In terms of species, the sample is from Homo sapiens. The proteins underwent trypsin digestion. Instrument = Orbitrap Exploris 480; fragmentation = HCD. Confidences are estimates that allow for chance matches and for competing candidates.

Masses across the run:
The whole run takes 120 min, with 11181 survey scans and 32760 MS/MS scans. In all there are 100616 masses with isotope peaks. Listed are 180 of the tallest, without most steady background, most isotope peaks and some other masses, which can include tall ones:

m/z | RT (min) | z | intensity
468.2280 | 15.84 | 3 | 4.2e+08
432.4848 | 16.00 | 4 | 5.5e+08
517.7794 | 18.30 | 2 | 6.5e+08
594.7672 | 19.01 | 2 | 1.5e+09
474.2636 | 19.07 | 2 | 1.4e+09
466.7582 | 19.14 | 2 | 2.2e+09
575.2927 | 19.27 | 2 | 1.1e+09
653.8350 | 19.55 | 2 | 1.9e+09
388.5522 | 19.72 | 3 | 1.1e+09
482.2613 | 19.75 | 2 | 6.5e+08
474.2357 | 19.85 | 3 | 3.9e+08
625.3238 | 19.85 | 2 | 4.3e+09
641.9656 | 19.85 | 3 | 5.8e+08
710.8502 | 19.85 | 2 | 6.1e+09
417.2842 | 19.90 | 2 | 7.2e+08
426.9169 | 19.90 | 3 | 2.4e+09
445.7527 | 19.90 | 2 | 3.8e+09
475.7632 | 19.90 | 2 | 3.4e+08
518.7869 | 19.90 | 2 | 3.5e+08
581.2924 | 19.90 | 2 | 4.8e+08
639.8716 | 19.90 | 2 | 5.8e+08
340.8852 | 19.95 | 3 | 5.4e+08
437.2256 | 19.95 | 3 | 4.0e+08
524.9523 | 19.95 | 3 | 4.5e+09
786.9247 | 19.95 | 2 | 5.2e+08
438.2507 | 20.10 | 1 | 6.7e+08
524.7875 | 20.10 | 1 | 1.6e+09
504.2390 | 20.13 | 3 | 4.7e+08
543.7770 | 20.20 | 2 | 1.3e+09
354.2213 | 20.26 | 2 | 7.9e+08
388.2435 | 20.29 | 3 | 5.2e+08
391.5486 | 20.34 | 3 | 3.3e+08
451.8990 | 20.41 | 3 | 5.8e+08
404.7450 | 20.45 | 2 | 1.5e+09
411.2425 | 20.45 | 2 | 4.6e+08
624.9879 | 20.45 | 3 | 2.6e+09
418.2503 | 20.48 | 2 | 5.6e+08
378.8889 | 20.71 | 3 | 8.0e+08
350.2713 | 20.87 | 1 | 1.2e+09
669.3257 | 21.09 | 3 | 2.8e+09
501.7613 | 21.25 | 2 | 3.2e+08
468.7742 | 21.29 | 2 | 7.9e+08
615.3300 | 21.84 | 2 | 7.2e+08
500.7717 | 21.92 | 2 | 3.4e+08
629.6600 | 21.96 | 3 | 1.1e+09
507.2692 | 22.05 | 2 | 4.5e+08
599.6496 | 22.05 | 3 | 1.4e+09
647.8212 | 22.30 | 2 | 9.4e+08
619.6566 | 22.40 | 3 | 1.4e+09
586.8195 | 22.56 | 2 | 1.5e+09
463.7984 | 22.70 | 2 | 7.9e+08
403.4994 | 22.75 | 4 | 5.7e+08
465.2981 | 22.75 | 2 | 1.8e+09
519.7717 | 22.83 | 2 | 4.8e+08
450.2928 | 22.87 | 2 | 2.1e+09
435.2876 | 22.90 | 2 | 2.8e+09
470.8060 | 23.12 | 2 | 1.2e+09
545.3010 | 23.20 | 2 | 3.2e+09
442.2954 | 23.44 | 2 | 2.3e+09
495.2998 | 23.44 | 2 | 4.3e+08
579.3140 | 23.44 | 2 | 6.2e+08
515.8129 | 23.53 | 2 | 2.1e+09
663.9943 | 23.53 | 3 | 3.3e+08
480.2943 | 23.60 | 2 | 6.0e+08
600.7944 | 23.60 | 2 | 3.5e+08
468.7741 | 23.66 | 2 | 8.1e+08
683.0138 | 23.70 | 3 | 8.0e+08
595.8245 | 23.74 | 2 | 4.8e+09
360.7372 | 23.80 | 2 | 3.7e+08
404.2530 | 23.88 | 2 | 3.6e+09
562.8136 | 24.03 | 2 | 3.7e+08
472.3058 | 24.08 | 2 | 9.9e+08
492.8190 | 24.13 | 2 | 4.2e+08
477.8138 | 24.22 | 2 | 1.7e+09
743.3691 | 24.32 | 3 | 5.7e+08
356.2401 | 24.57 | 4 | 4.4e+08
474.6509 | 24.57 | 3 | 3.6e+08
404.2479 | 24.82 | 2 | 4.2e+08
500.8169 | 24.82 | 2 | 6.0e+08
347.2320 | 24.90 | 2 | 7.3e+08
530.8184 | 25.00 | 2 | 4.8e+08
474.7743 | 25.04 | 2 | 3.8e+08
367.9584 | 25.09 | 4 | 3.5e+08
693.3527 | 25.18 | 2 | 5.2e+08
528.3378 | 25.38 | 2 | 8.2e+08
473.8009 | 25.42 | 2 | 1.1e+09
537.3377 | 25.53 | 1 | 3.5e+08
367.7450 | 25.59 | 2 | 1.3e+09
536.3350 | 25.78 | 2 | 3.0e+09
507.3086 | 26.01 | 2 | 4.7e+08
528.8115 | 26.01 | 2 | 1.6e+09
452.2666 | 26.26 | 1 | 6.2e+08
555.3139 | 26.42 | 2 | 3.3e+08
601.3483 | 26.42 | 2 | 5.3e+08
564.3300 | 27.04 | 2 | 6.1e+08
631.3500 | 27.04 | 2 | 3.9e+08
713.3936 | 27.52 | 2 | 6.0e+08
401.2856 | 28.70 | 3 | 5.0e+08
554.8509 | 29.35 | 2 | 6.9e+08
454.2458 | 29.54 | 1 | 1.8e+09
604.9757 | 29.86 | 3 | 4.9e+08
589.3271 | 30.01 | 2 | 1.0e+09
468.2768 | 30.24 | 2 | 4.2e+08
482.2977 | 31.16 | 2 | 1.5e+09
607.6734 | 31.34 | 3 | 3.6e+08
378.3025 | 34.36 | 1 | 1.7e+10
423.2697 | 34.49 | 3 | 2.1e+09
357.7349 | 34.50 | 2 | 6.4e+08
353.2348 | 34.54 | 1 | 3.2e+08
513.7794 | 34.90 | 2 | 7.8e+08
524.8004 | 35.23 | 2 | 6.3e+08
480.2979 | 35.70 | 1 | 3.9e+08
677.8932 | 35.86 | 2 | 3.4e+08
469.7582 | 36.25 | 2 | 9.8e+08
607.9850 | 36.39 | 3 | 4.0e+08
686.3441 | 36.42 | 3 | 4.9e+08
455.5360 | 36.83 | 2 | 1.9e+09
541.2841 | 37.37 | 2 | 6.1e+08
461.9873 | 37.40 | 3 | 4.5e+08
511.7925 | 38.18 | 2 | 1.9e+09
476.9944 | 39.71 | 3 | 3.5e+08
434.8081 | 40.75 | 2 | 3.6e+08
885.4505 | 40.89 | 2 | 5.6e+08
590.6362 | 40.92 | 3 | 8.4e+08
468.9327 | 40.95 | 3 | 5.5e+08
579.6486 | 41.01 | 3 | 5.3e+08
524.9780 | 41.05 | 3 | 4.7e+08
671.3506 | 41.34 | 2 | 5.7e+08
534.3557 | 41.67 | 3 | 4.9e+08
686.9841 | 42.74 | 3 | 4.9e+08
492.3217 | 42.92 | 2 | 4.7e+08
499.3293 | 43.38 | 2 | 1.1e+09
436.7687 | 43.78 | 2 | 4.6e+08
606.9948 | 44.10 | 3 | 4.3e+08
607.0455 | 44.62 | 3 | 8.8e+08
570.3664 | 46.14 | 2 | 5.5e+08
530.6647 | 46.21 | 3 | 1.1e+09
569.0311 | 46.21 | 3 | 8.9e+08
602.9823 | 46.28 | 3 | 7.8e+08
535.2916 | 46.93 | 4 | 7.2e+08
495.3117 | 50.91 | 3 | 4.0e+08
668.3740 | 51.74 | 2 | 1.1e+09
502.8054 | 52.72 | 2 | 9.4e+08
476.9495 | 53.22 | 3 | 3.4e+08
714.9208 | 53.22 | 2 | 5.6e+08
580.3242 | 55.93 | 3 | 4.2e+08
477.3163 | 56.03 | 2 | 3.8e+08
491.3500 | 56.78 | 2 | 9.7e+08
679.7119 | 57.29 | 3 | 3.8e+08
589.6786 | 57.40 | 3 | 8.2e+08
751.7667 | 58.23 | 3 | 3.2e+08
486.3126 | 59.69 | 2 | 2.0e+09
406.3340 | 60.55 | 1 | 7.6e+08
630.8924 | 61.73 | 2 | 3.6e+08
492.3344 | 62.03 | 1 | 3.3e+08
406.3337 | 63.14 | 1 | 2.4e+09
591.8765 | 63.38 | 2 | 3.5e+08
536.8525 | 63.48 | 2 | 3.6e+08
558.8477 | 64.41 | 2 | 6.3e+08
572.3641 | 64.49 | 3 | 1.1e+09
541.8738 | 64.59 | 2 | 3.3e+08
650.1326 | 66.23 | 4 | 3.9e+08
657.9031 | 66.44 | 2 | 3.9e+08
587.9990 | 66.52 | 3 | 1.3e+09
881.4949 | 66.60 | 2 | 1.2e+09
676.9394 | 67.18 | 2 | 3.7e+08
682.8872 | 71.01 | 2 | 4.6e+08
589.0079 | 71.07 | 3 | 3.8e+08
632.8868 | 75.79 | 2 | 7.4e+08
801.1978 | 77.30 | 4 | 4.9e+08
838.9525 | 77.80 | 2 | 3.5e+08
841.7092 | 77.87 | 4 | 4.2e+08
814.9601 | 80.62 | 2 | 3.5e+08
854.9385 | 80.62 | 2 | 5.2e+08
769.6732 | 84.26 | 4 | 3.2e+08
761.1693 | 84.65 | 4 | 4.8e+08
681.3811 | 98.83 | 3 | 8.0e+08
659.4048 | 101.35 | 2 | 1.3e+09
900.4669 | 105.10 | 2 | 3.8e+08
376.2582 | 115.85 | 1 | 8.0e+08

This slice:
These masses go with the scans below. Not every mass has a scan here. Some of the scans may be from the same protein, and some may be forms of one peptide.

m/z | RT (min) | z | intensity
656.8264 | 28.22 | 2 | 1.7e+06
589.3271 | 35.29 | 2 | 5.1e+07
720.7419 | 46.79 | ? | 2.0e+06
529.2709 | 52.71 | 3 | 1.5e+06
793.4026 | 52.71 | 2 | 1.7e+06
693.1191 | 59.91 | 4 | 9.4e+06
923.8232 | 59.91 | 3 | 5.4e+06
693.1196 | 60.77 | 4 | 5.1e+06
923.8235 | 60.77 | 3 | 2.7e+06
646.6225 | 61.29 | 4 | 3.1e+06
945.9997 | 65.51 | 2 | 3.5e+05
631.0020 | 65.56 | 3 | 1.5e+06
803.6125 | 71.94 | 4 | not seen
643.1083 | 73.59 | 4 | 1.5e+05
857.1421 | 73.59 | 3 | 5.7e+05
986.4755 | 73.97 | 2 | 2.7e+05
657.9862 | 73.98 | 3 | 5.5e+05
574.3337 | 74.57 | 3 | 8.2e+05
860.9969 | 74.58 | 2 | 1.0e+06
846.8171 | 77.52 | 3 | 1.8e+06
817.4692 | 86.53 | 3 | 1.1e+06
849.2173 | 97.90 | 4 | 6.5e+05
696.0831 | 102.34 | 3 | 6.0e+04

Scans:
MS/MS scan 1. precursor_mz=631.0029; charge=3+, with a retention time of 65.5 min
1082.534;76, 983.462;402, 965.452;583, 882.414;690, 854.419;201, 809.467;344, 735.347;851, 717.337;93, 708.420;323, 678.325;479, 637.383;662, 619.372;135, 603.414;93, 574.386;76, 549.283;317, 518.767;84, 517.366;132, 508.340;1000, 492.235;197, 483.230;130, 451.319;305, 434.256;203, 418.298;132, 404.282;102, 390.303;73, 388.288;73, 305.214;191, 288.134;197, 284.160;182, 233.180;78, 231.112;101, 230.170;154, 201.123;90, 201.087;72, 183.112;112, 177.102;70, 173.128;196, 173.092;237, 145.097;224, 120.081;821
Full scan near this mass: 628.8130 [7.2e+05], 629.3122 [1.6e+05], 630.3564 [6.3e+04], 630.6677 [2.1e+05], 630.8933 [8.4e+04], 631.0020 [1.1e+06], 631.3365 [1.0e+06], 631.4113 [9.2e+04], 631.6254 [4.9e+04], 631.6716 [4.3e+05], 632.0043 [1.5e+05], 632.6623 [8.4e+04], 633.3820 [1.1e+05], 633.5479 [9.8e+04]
Annotation: 508.340 [y2+], 735.347 [b4+], 120.081 [imm F], 882.414 [b5+], 637.383 [y3+], 965.452 [b6-H2O+], 678.325 [b3+], 983.462 [b6+], 809.467 [y5+], 708.420 [y4+], 549.283 [b2+], 451.319 [y1+], 173.092 [int(TA)], 145.097 [int(TA-CO)], 434.256 [b1+], 854.419 [a5+], 173.128 [int(TV-CO)], 305.214 [cleaved tag], 619.372 [y3-H2O+], 183.112 [int(TV-H2O)], 717.337 [b4-H2O+], 201.123 [int(TV)], 1082.534 [b7+], 201.087 [int(AE)]
Peptide: [+304.2071]-EN[+0.9840]EGFTVTAEGK[+304.2071] (0.99)
Protein: Complement C3 (C3, P01024)

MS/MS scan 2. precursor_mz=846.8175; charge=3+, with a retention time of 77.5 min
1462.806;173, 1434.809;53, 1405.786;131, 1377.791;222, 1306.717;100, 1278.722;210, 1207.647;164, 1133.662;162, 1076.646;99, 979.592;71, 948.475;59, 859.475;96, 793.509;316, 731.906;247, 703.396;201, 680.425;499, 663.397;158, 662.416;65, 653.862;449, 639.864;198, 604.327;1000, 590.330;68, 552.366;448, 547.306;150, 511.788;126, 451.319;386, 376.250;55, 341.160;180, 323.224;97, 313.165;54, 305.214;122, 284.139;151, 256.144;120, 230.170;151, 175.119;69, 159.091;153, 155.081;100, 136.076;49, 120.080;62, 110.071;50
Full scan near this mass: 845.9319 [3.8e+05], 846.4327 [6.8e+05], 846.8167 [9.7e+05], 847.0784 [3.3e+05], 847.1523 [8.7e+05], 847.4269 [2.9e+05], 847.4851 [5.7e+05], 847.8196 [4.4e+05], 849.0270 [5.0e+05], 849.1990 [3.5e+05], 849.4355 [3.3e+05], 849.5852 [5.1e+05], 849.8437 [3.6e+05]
Annotation: 604.327 [b8++], 680.425 [y3+], 653.862 [b9++], 552.366 [y2+], 451.319 [y1+], 793.509 [y4+], 731.906 [b11++], 1377.791 [a10+], 1278.722 [a9+], 703.396 [b10++], 341.160 [int(GPW)], 1462.806 [b11+], 1207.647 [b8+], 1133.662 [y7+], 663.397 [y3-NH3+], 159.091 [imm W], 284.139 [int(PW)], 547.306 [b7++], 1405.786 [b10+], 511.788 [b6++], 305.214 [cleaved tag], 256.144 [int(PW-CO)], 155.081 [int(GP)], 1306.717 [b9+], 1076.646 [y6+], 979.592 [y5+], 662.416 [y3-H2O+], 120.080 [imm F], 1434.809 [a11+]
Peptide: [+304.2071]-RQFASQANVVGPWIQTK[+304.2071] (0.99)
Protein: Alpha-actinin-4 (ACTN4, O43707)

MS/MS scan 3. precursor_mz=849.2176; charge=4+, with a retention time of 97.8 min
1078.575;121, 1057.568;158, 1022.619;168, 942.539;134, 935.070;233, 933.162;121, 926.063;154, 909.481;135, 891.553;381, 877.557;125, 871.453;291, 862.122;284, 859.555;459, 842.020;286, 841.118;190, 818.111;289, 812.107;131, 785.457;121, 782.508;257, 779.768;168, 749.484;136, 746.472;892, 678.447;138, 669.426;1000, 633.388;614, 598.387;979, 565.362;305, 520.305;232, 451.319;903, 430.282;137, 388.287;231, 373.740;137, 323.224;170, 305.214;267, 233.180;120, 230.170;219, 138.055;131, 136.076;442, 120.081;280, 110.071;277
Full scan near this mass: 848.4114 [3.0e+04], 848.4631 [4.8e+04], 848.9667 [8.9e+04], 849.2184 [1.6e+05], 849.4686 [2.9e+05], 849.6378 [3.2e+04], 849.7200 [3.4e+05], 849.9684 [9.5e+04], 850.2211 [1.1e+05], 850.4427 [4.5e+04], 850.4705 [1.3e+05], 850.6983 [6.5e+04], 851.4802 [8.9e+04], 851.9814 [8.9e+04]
Annotation: 669.426 [y3+], 598.387 [y2+], 451.319 [y1+], 746.472 [b4+], 633.388 [b3+], 859.555 [b5+], 136.076 [imm Y], 891.553 [b10++], 871.453 [b17+++], 818.111 [b16+++], 842.020 [b9++], 120.081 [imm F], 110.071 [imm H], 305.214 [cleaved tag], 782.508 [y4+], 935.070 [b11++], 520.305 [b2+], 1022.619 [b6+], 779.768 [b15+++], 1057.568 [y6+], 926.063 [b11-H2O++], 942.539 [y5+]
Peptide: [+304.2071]-NTLIIYLDK[+304.2071]VSHSEDDC[+57.0215]LAFK[+304.2071] (0.99)
Protein: Complement C3 (C3, P01024)

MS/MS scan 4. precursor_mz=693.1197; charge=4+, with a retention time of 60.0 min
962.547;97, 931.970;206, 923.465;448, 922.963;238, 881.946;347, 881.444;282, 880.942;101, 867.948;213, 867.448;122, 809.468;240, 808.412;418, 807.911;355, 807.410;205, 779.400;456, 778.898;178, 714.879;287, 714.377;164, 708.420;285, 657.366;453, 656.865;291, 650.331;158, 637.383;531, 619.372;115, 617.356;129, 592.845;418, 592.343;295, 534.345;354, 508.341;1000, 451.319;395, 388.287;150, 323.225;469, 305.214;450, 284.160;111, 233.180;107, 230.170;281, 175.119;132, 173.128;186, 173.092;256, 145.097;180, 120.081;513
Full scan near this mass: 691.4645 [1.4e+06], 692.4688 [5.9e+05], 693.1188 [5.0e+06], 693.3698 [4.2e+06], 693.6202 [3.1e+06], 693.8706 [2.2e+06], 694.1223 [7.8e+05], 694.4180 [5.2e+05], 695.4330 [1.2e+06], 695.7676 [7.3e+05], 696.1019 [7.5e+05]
Relative to scan 1, the neutral mass is about 878.46 Da heavier. Shared peaks include that scan's y1+, y2+, y3+, y4+ and y5+.
Annotation: 508.341 [y2+], 637.383 [y3+], 120.081 [imm F], 657.366 [b6++ isotope], 305.214 [cleaved tag], 923.465 [b11-NH3++ isotope], 808.412 [b9++ 2nd isotope], 592.845 [b5++ isotope], 451.319 [y1+], 807.911 [b9++ isotope], 592.343 [b5++], 656.865 [b6++], 708.420 [y4+], 173.092 [int(TA)], 809.468 [y5+], 922.963 [b11-NH3++], 807.410 [b9++], 145.097 [int(TA-CO)], 778.898 [b8++], 714.377 [b7++], 650.331 [b3+], 619.372 [y3-H2O+], 880.942 [b10++]
Peptide: [+304.2071]-SEETK[+304.2071]EN[+0.9840]EGFTVTAEGK[+304.2071] (0.98)
Protein: Complement C3 (C3, P01024)

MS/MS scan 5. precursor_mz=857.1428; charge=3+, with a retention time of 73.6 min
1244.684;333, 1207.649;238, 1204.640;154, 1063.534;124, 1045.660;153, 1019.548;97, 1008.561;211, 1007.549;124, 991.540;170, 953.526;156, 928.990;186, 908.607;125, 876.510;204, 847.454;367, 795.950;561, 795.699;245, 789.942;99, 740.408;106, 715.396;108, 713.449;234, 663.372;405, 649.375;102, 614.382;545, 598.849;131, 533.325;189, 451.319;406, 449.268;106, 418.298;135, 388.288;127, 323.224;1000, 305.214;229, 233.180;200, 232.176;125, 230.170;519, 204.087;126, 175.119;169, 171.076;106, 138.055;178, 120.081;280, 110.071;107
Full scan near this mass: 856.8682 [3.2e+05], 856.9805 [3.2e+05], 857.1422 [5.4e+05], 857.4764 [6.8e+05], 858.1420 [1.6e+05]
Annotation: 614.382 [y2+], 451.319 [y1+], 663.372 [b6++], 847.454 [b10++], 1244.684 [y8+], 713.449 [y3+], 305.214 [cleaved tag], 876.510 [y4+], 533.325 [b2+], 928.990 [b11++], 991.540 [y5+], 418.298 [b1+], 598.849 [b5++], 740.408 [b8++], 789.942 [b9++]
Peptide: [+304.2071]-LDK[+304.2071]AC[+57.0215]EPGVDYVYK[+304.2071] (0.99)
Protein: Complement C3 (C3, P01024)

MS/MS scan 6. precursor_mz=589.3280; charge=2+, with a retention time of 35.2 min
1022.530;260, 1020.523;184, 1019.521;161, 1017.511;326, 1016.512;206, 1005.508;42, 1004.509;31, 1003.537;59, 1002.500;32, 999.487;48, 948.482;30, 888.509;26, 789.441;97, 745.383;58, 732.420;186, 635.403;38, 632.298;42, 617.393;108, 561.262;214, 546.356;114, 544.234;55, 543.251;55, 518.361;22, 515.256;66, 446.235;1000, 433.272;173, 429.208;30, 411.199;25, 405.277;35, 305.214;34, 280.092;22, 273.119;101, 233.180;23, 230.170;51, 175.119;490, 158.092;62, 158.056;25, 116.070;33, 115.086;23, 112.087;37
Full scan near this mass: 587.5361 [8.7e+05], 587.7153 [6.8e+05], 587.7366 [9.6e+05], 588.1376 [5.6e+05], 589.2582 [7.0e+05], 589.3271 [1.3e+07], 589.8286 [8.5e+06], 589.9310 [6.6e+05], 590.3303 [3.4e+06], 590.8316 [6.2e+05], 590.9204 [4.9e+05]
Annotation: 446.235 [y4+], 175.119 [y1+], 561.262 [y5+], 732.420 [b4+], 433.272 [b1+], 546.356 [b2+], 617.393 [b3+], 273.119 [y2-NH3+], 789.441 [b5+], 158.092 [y1-NH3+], 1003.537 [b7+], 745.383 [y7+], 543.251 [y5-H2O+], 544.234 [y5-NH3+], 632.298 [y6+], 112.087 [imm R-NH3], 405.277 [a1+], 305.214 [cleaved tag], 429.208 [y4-NH3+], 888.509 [b6+], 518.361 [a2+]
Peptide: [+304.2071]-QLAN[+0.9840]GVDR (0.99)
Protein: Complement C3 (C3, P01024)

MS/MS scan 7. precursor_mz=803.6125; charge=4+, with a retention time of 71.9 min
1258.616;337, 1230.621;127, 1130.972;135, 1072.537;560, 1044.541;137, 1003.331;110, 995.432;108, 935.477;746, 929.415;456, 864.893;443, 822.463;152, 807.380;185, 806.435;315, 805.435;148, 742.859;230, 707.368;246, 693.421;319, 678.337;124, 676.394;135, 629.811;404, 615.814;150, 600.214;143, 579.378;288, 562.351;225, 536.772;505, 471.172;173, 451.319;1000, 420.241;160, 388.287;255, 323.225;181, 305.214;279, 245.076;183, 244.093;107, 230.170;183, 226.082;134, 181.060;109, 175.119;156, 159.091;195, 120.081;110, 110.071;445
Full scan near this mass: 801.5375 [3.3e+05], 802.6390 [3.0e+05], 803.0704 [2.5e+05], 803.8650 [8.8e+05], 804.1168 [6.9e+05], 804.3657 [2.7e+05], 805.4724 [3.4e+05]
Annotation: 451.319 [y1+], 935.477 [b5+], 1072.537 [b6+], 536.772 [b6++], 929.415 [b12++], 110.071 [imm H], 864.893 [b11++], 629.811 [b7++], 1258.616 [b7+], 693.421 [y3+], 806.435 [b4+], 579.378 [y2+], 305.214 [cleaved tag], 707.368 [b3+], 742.859 [b9++], 562.351 [y2-NH3+], 159.091 [imm W], 807.380 [b10++], 245.076 [int(ED)], 471.172 [int(PEED)], 420.241 [b1+], 822.463 [y4+], 805.435 [y4-NH3+], 600.214 [int(PEEDE)], 1044.541 [a6+], 1130.972 [b15++], 676.394 [y3-NH3+], 1230.621 [a7+], 678.337 [b8++], 244.093 [int(QD)]
Peptide: [+304.2071]-DTWVEHWPEEDEC[+57.0215]QDEENQK[+304.2071] (0.99)
Protein: Complement C3 (C3, P01024)

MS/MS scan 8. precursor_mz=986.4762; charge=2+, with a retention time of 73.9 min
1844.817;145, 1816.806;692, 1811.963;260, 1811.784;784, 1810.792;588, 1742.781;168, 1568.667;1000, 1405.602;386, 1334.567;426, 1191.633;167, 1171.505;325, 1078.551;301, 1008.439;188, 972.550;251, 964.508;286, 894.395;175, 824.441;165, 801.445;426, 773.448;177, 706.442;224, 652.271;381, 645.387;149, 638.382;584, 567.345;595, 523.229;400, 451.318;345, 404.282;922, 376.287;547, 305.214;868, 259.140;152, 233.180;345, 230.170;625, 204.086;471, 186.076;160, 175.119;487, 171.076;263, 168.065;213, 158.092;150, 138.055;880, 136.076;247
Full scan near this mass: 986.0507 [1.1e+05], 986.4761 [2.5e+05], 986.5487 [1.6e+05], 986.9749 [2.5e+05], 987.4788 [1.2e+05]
Annotation: 1568.667 [y12+], 404.282 [b1+], 305.214 [cleaved tag], 567.345 [b2+], 638.382 [b3+], 376.287 [a1+], 175.119 [y1+], 801.445 [b4+], 1334.567 [y10+], 523.229 [y4+], 1405.602 [y11+], 652.271 [y5+], 1171.505 [y9+], 1078.551 [b6+], 964.508 [b5+], 136.076 [imm Y], 1008.439 [y8+], 773.448 [a4+], 894.395 [y7+], 1191.633 [b7+], 259.140 [y2-NH3+], 158.092 [y1-NH3+]
Peptide: [+304.2071]-VYAYYNLEESC[+57.0215]TR (0.99)
Protein: Complement C3 (C3, P01024)

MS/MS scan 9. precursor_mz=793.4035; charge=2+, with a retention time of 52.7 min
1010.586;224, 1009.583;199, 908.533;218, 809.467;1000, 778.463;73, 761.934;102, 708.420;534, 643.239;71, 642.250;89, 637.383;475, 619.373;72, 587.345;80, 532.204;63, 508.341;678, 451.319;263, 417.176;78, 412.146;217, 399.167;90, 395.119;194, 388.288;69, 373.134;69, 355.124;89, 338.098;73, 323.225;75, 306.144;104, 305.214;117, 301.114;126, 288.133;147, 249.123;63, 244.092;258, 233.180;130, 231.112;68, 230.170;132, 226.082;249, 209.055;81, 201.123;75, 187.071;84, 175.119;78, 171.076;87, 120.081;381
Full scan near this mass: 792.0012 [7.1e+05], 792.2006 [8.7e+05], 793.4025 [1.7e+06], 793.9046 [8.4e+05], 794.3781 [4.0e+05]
Against scan 1, the neutral mass is about 305.19 Da lighter. Shared peaks include scan 1's y1+, y2+, y3+, y4+ and y5+. Shifted by that mass: scan 1's b2+ to 244.092, b3+ to 373.134.
Annotation: 809.467 [y5+], 508.341 [y2+], 708.420 [y4+], 637.383 [y3+], 120.081 [imm F], 451.319 [y1+], 244.092 [b2+], 226.082 [b2-H2O+], 1010.586 [y7+ isotope], 908.533 [y6+], 412.146 [b4-H2O+], 1009.583 [y7+], 288.133 [int(GFT-H2O)], 301.114 [int(NEG)], 305.214 [cleaved tag], 306.144 [int(GFT)], 355.124 [b3-H2O+], 187.071 [int(EG)], 201.123 [int(TV)], 619.373 [y3-H2O+], 373.134 [b3+], 231.112 [int(FT-H2O)], 249.123 [int(FT)]
Peptide: ENEGFTVTAEGK[+304.2071] (0.99)
Protein: Complement C3 (C3, P01024)

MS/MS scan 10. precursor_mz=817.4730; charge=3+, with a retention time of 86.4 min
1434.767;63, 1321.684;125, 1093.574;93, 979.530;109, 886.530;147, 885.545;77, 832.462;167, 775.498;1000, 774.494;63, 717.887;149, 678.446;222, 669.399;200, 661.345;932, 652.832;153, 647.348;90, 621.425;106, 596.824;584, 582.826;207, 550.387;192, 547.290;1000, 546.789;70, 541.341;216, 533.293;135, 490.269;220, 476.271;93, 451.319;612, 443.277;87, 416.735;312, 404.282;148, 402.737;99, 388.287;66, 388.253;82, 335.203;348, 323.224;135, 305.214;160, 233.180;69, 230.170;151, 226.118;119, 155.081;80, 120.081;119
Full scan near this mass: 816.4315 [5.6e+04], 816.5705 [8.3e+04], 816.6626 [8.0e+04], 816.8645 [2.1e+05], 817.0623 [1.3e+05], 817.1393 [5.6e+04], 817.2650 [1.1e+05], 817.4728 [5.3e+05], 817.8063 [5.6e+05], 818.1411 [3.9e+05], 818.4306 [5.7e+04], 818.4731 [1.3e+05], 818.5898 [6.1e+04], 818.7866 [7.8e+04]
Annotation: 547.290 [b6++], 775.498 [y5+], 661.345 [b8++], 451.319 [y1+], 596.824 [b7++], 335.203 [b3++], 416.735 [b4++], 678.446 [y4+], 490.269 [b5++], 541.341 [b2+], 669.399 [b3+], 550.387 [y2+], 832.462 [b4+], 305.214 [cleaved tag], 652.832 [b8-NH3++], 717.887 [b9++], 404.282 [b1+], 886.530 [y6-NH3+], 1321.684 [b8+], 120.081 [imm F], 226.118 [int(QP)], 979.530 [b5+], 621.425 [y3+], 1093.574 [b6+], 388.253 [y5++], 155.081 [int(PG)], 1434.767 [b9+]
Peptide: [+304.2071]-VHQYFNVELIQPGAVK[+304.2071] (0.99)
Protein: Complement C3 (C3, P01024)

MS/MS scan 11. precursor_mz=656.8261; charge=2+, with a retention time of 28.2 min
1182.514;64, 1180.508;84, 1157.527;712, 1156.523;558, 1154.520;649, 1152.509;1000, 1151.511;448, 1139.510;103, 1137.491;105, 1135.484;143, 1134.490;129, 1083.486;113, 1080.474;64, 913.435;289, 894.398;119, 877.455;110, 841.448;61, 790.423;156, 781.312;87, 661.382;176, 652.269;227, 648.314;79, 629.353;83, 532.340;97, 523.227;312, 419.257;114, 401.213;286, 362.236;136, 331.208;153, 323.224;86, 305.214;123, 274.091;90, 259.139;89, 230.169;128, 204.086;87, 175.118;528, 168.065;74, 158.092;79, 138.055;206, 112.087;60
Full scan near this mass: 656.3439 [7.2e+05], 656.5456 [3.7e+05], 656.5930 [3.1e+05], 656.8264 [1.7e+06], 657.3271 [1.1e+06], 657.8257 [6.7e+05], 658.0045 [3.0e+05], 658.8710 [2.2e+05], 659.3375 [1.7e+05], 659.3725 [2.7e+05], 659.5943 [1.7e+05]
Compared with scan 8, this peptide measures about 659.30 Da lighter. The peaks in common include scan 8's y1+, y4+, y5+ and y7+. Shifted by that mass: scan 8's b6+ to 419.257 (b1+ here), b7+ to 532.340 (b2+ here).
Annotation: 175.118 [y1+], 523.227 [y4+], 652.269 [y5+], 661.382 [b3+], 790.423 [b4+], 305.214 [cleaved tag], 894.398 [y7+], 419.257 [b1+], 877.455 [b5+], 532.340 [b2+], 259.139 [y2-NH3+], 781.312 [y6+], 158.092 [y1-NH3+], 648.314 [precursor-NH3++], 112.087 [imm R-NH3]
Peptide: [+304.2071]-NLEESC[+57.0215]TR (0.99)
Protein: Complement C3 (C3, P01024)

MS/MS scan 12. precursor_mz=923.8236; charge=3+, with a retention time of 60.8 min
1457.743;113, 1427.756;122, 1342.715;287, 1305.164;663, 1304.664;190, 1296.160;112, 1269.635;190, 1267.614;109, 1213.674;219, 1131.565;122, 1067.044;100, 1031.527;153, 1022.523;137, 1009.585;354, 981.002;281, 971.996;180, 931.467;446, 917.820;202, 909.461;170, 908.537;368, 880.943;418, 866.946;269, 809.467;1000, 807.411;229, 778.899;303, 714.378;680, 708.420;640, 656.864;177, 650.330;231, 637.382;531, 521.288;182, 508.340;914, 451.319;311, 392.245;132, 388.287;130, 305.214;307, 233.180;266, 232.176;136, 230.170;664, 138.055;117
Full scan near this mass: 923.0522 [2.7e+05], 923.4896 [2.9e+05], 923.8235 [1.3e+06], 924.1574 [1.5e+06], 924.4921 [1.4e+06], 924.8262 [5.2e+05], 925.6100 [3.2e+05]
The same neutral mass as scan 4, at another charge. Recurring here: scan 4's b8++, b9++, b10++, y1+, y2+, y3+, y4+ and y5+.
Annotation: 809.467 [y5+], 508.340 [y2+], 714.378 [b7++], 708.420 [y4+], 637.382 [y3+], 931.467 [b11++], 880.943 [b10++], 908.537 [y6+], 1009.585 [y7+], 451.319 [y1+], 305.214 [cleaved tag], 778.899 [b8++], 1342.715 [y10+], 981.002 [b12++], 650.330 [b3+], 807.411 [b9++], 1213.674 [y9+], 917.820 [precursor-H2O+++], 521.288 [b2+], 971.996 [b12-H2O++], 656.864 [b6++], 1031.527 [b13++], 1022.523 [b13-H2O++], 392.245 [b1+], 1131.565 [b15++], 1427.756 [b7+], 1457.743 [y11+], 1067.044 [b14++]
Peptide: [+304.2071]-SEETK[+304.2071]EN[+0.9840]EGFTVTAEGK[+304.2071] (0.99)
Protein: Complement C3 (C3, P01024)

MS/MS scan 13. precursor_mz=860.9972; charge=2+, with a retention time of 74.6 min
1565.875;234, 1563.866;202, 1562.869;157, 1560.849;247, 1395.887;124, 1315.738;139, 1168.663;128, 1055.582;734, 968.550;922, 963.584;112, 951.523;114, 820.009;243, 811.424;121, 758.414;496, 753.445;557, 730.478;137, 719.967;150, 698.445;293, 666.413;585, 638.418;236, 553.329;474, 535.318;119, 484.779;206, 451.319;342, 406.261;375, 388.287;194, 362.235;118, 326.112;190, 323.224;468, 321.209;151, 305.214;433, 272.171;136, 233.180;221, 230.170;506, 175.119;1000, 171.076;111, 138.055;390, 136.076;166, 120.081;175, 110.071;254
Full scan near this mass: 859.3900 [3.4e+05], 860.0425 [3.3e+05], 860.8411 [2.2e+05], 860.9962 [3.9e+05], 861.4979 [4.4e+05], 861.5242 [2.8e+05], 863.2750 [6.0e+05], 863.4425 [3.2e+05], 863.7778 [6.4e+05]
Annotation: 175.119 [y1+], 968.550 [y5+], 1055.582 [y6+], 666.413 [b3+], 753.445 [b4+], 758.414 [y3+], 553.329 [b2+], 305.214 [cleaved tag], 406.261 [b1+], 698.445 [b7++], 638.418 [a3+], 484.779 [y5++], 326.112 [y2+], 120.081 [imm F], 1315.738 [y8+], 730.478 [int(SPIK[+304.2071])], 1168.663 [y7+], 1395.887 [b7+], 535.318 [b2-H2O+], 951.523 [y5-NH3+], 963.584 [b6+]
Peptide: [+304.2071]-TFISPIK[+304.2071]C[+47.9847]R (0.90)
Protein: Complement C3 (C3, P01024)

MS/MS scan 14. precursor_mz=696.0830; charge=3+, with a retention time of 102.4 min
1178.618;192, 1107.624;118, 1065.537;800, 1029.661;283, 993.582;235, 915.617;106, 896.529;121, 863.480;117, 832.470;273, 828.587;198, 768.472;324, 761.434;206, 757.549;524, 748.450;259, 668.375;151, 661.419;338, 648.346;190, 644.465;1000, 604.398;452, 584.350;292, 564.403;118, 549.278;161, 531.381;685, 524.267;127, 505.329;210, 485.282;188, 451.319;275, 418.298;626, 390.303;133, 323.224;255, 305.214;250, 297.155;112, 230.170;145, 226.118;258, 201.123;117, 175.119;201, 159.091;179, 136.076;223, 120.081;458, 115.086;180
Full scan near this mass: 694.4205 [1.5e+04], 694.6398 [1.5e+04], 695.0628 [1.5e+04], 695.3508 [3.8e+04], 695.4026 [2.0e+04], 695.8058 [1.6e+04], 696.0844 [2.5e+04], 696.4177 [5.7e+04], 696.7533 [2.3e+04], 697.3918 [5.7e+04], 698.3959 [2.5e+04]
Annotation: 644.465 [b3+], 531.381 [b2+], 418.298 [b1+], 757.549 [b4+], 768.472 [y7-CH4SO+], 584.350 [y5-CH4SO+], 1029.661 [b8+], 832.470 [y7+], 226.118 [int(PQ)], 305.214 [cleaved tag], 993.582 [y9-CH4SO+], 761.434 [y6+], 175.119 [y1+], 828.587 [b5+], 648.346 [y5+], 485.282 [y4-CH4SO+], 549.278 [y4+], 390.303 [a1+], 896.529 [y8-CH4SO+], 1107.624 [y11-CH4SO+], 297.155 [int(PQA)], 915.617 [b6+]
Peptide: [+304.2071]-LIILASGGPQALVNIM[+15.9949]R (0.99)
Protein: Catenin beta-1 (CTNNB1, P35222)

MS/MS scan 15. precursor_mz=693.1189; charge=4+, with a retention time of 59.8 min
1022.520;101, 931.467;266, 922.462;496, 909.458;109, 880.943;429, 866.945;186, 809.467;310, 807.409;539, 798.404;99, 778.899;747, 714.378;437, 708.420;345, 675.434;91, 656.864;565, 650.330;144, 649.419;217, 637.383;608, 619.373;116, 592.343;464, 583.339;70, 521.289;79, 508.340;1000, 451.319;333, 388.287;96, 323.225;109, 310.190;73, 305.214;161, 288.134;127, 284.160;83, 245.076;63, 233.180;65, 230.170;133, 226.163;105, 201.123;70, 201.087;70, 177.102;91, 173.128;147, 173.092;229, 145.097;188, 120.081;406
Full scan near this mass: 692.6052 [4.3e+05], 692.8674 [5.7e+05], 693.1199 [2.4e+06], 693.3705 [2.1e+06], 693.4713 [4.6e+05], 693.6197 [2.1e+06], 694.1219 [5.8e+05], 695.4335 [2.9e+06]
Same neutral mass as scan 12, at another charge. Shared peaks include that scan's b9++, b10++, b11++, y1+, y2+, y3+, y4+ and y5+.
Annotation: 508.340 [y2+], 778.899 [b8++], 637.383 [y3+], 656.864 [b6++], 807.409 [b9++], 922.462 [b11-H2O++], 592.343 [b5++], 714.378 [b7++], 880.943 [b10++], 120.081 [imm F], 708.420 [y4+], 451.319 [y1+], 809.467 [y5+], 931.467 [b11++], 173.092 [int(TA)], 145.097 [int(TA-CO)], 305.214 [cleaved tag], 173.128 [int(TV-CO)], 650.330 [b3+], 619.373 [y3-H2O+], 226.163 [y1++], 1022.520 [b13-H2O++], 798.404 [b9-H2O++], 521.289 [b2+], 310.190 [y3-H2O++], 583.339 [b5-H2O++], 201.087 [int(AE)], 201.123 [int(TV)], 245.076 [int(EN[+0.9840])]
Peptide: [+304.2071]-SEETK[+304.2071]EN[+0.9840]EGFTVTAEGK[+304.2071] (0.98)
Protein: Complement C3 (C3, P01024)

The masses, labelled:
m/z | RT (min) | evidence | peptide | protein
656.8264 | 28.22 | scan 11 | [+304.2071]-NLEESC[+57.0215]TR | C3
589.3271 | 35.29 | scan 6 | [+304.2071]-QLAN[+0.9840]GVDR | C3
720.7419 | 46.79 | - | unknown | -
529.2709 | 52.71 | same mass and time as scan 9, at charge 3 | ENEGFTVTAEGK[+304.2071] | C3
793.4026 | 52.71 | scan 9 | ENEGFTVTAEGK[+304.2071] | C3
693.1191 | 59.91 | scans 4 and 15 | [+304.2071]-SEETK[+304.2071]EN[+0.9840]EGFTVTAEGK[+304.2071] | C3
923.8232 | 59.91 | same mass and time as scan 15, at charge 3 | [+304.2071]-SEETK[+304.2071]EN[+0.9840]EGFTVTAEGK[+304.2071] | C3
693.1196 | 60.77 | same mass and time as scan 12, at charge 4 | [+304.2071]-SEETK[+304.2071]EN[+0.9840]EGFTVTAEGK[+304.2071] | C3
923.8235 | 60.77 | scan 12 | [+304.2071]-SEETK[+304.2071]EN[+0.9840]EGFTVTAEGK[+304.2071] | C3
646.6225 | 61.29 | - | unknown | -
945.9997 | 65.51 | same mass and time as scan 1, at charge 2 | [+304.2071]-EN[+0.9840]EGFTVTAEGK[+304.2071] | C3
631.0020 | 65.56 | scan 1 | [+304.2071]-EN[+0.9840]EGFTVTAEGK[+304.2071] | C3
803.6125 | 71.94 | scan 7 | [+304.2071]-DTWVEHWPEEDEC[+57.0215]QDEENQK[+304.2071] | C3
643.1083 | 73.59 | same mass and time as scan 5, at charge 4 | [+304.2071]-LDK[+304.2071]AC[+57.0215]EPGVDYVYK[+304.2071] | C3
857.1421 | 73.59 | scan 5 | [+304.2071]-LDK[+304.2071]AC[+57.0215]EPGVDYVYK[+304.2071] | C3
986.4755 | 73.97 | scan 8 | [+304.2071]-VYAYYNLEESC[+57.0215]TR | C3
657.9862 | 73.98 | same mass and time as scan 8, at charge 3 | [+304.2071]-VYAYYNLEESC[+57.0215]TR | C3
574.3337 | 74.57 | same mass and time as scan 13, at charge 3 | [+304.2071]-TFISPIK[+304.2071]C[+47.9847]R | C3
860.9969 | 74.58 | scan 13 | [+304.2071]-TFISPIK[+304.2071]C[+47.9847]R | C3
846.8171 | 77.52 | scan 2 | [+304.2071]-RQFASQANVVGPWIQTK[+304.2071] | ACTN4
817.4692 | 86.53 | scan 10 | [+304.2071]-VHQYFNVELIQPGAVK[+304.2071] | C3
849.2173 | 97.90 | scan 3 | [+304.2071]-NTLIIYLDK[+304.2071]VSHSEDDC[+57.0215]LAFK[+304.2071] | C3
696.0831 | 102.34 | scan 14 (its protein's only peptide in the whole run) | [+304.2071]-LIILASGGPQALVNIM[+15.9949]R | CTNNB1 (rests on one peptide)

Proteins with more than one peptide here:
- Scans 1, 3, 4, 5, 6, 7, 8, 9, 10, 11, 12, 13 and 15: 10 peptides of Complement C3 (C3, P01024). These scans cover residues 1321-1337, 1420-1427, 1442-1491, 1533-1546, 1583-1591 and 1625-1644 of its 1663 residues.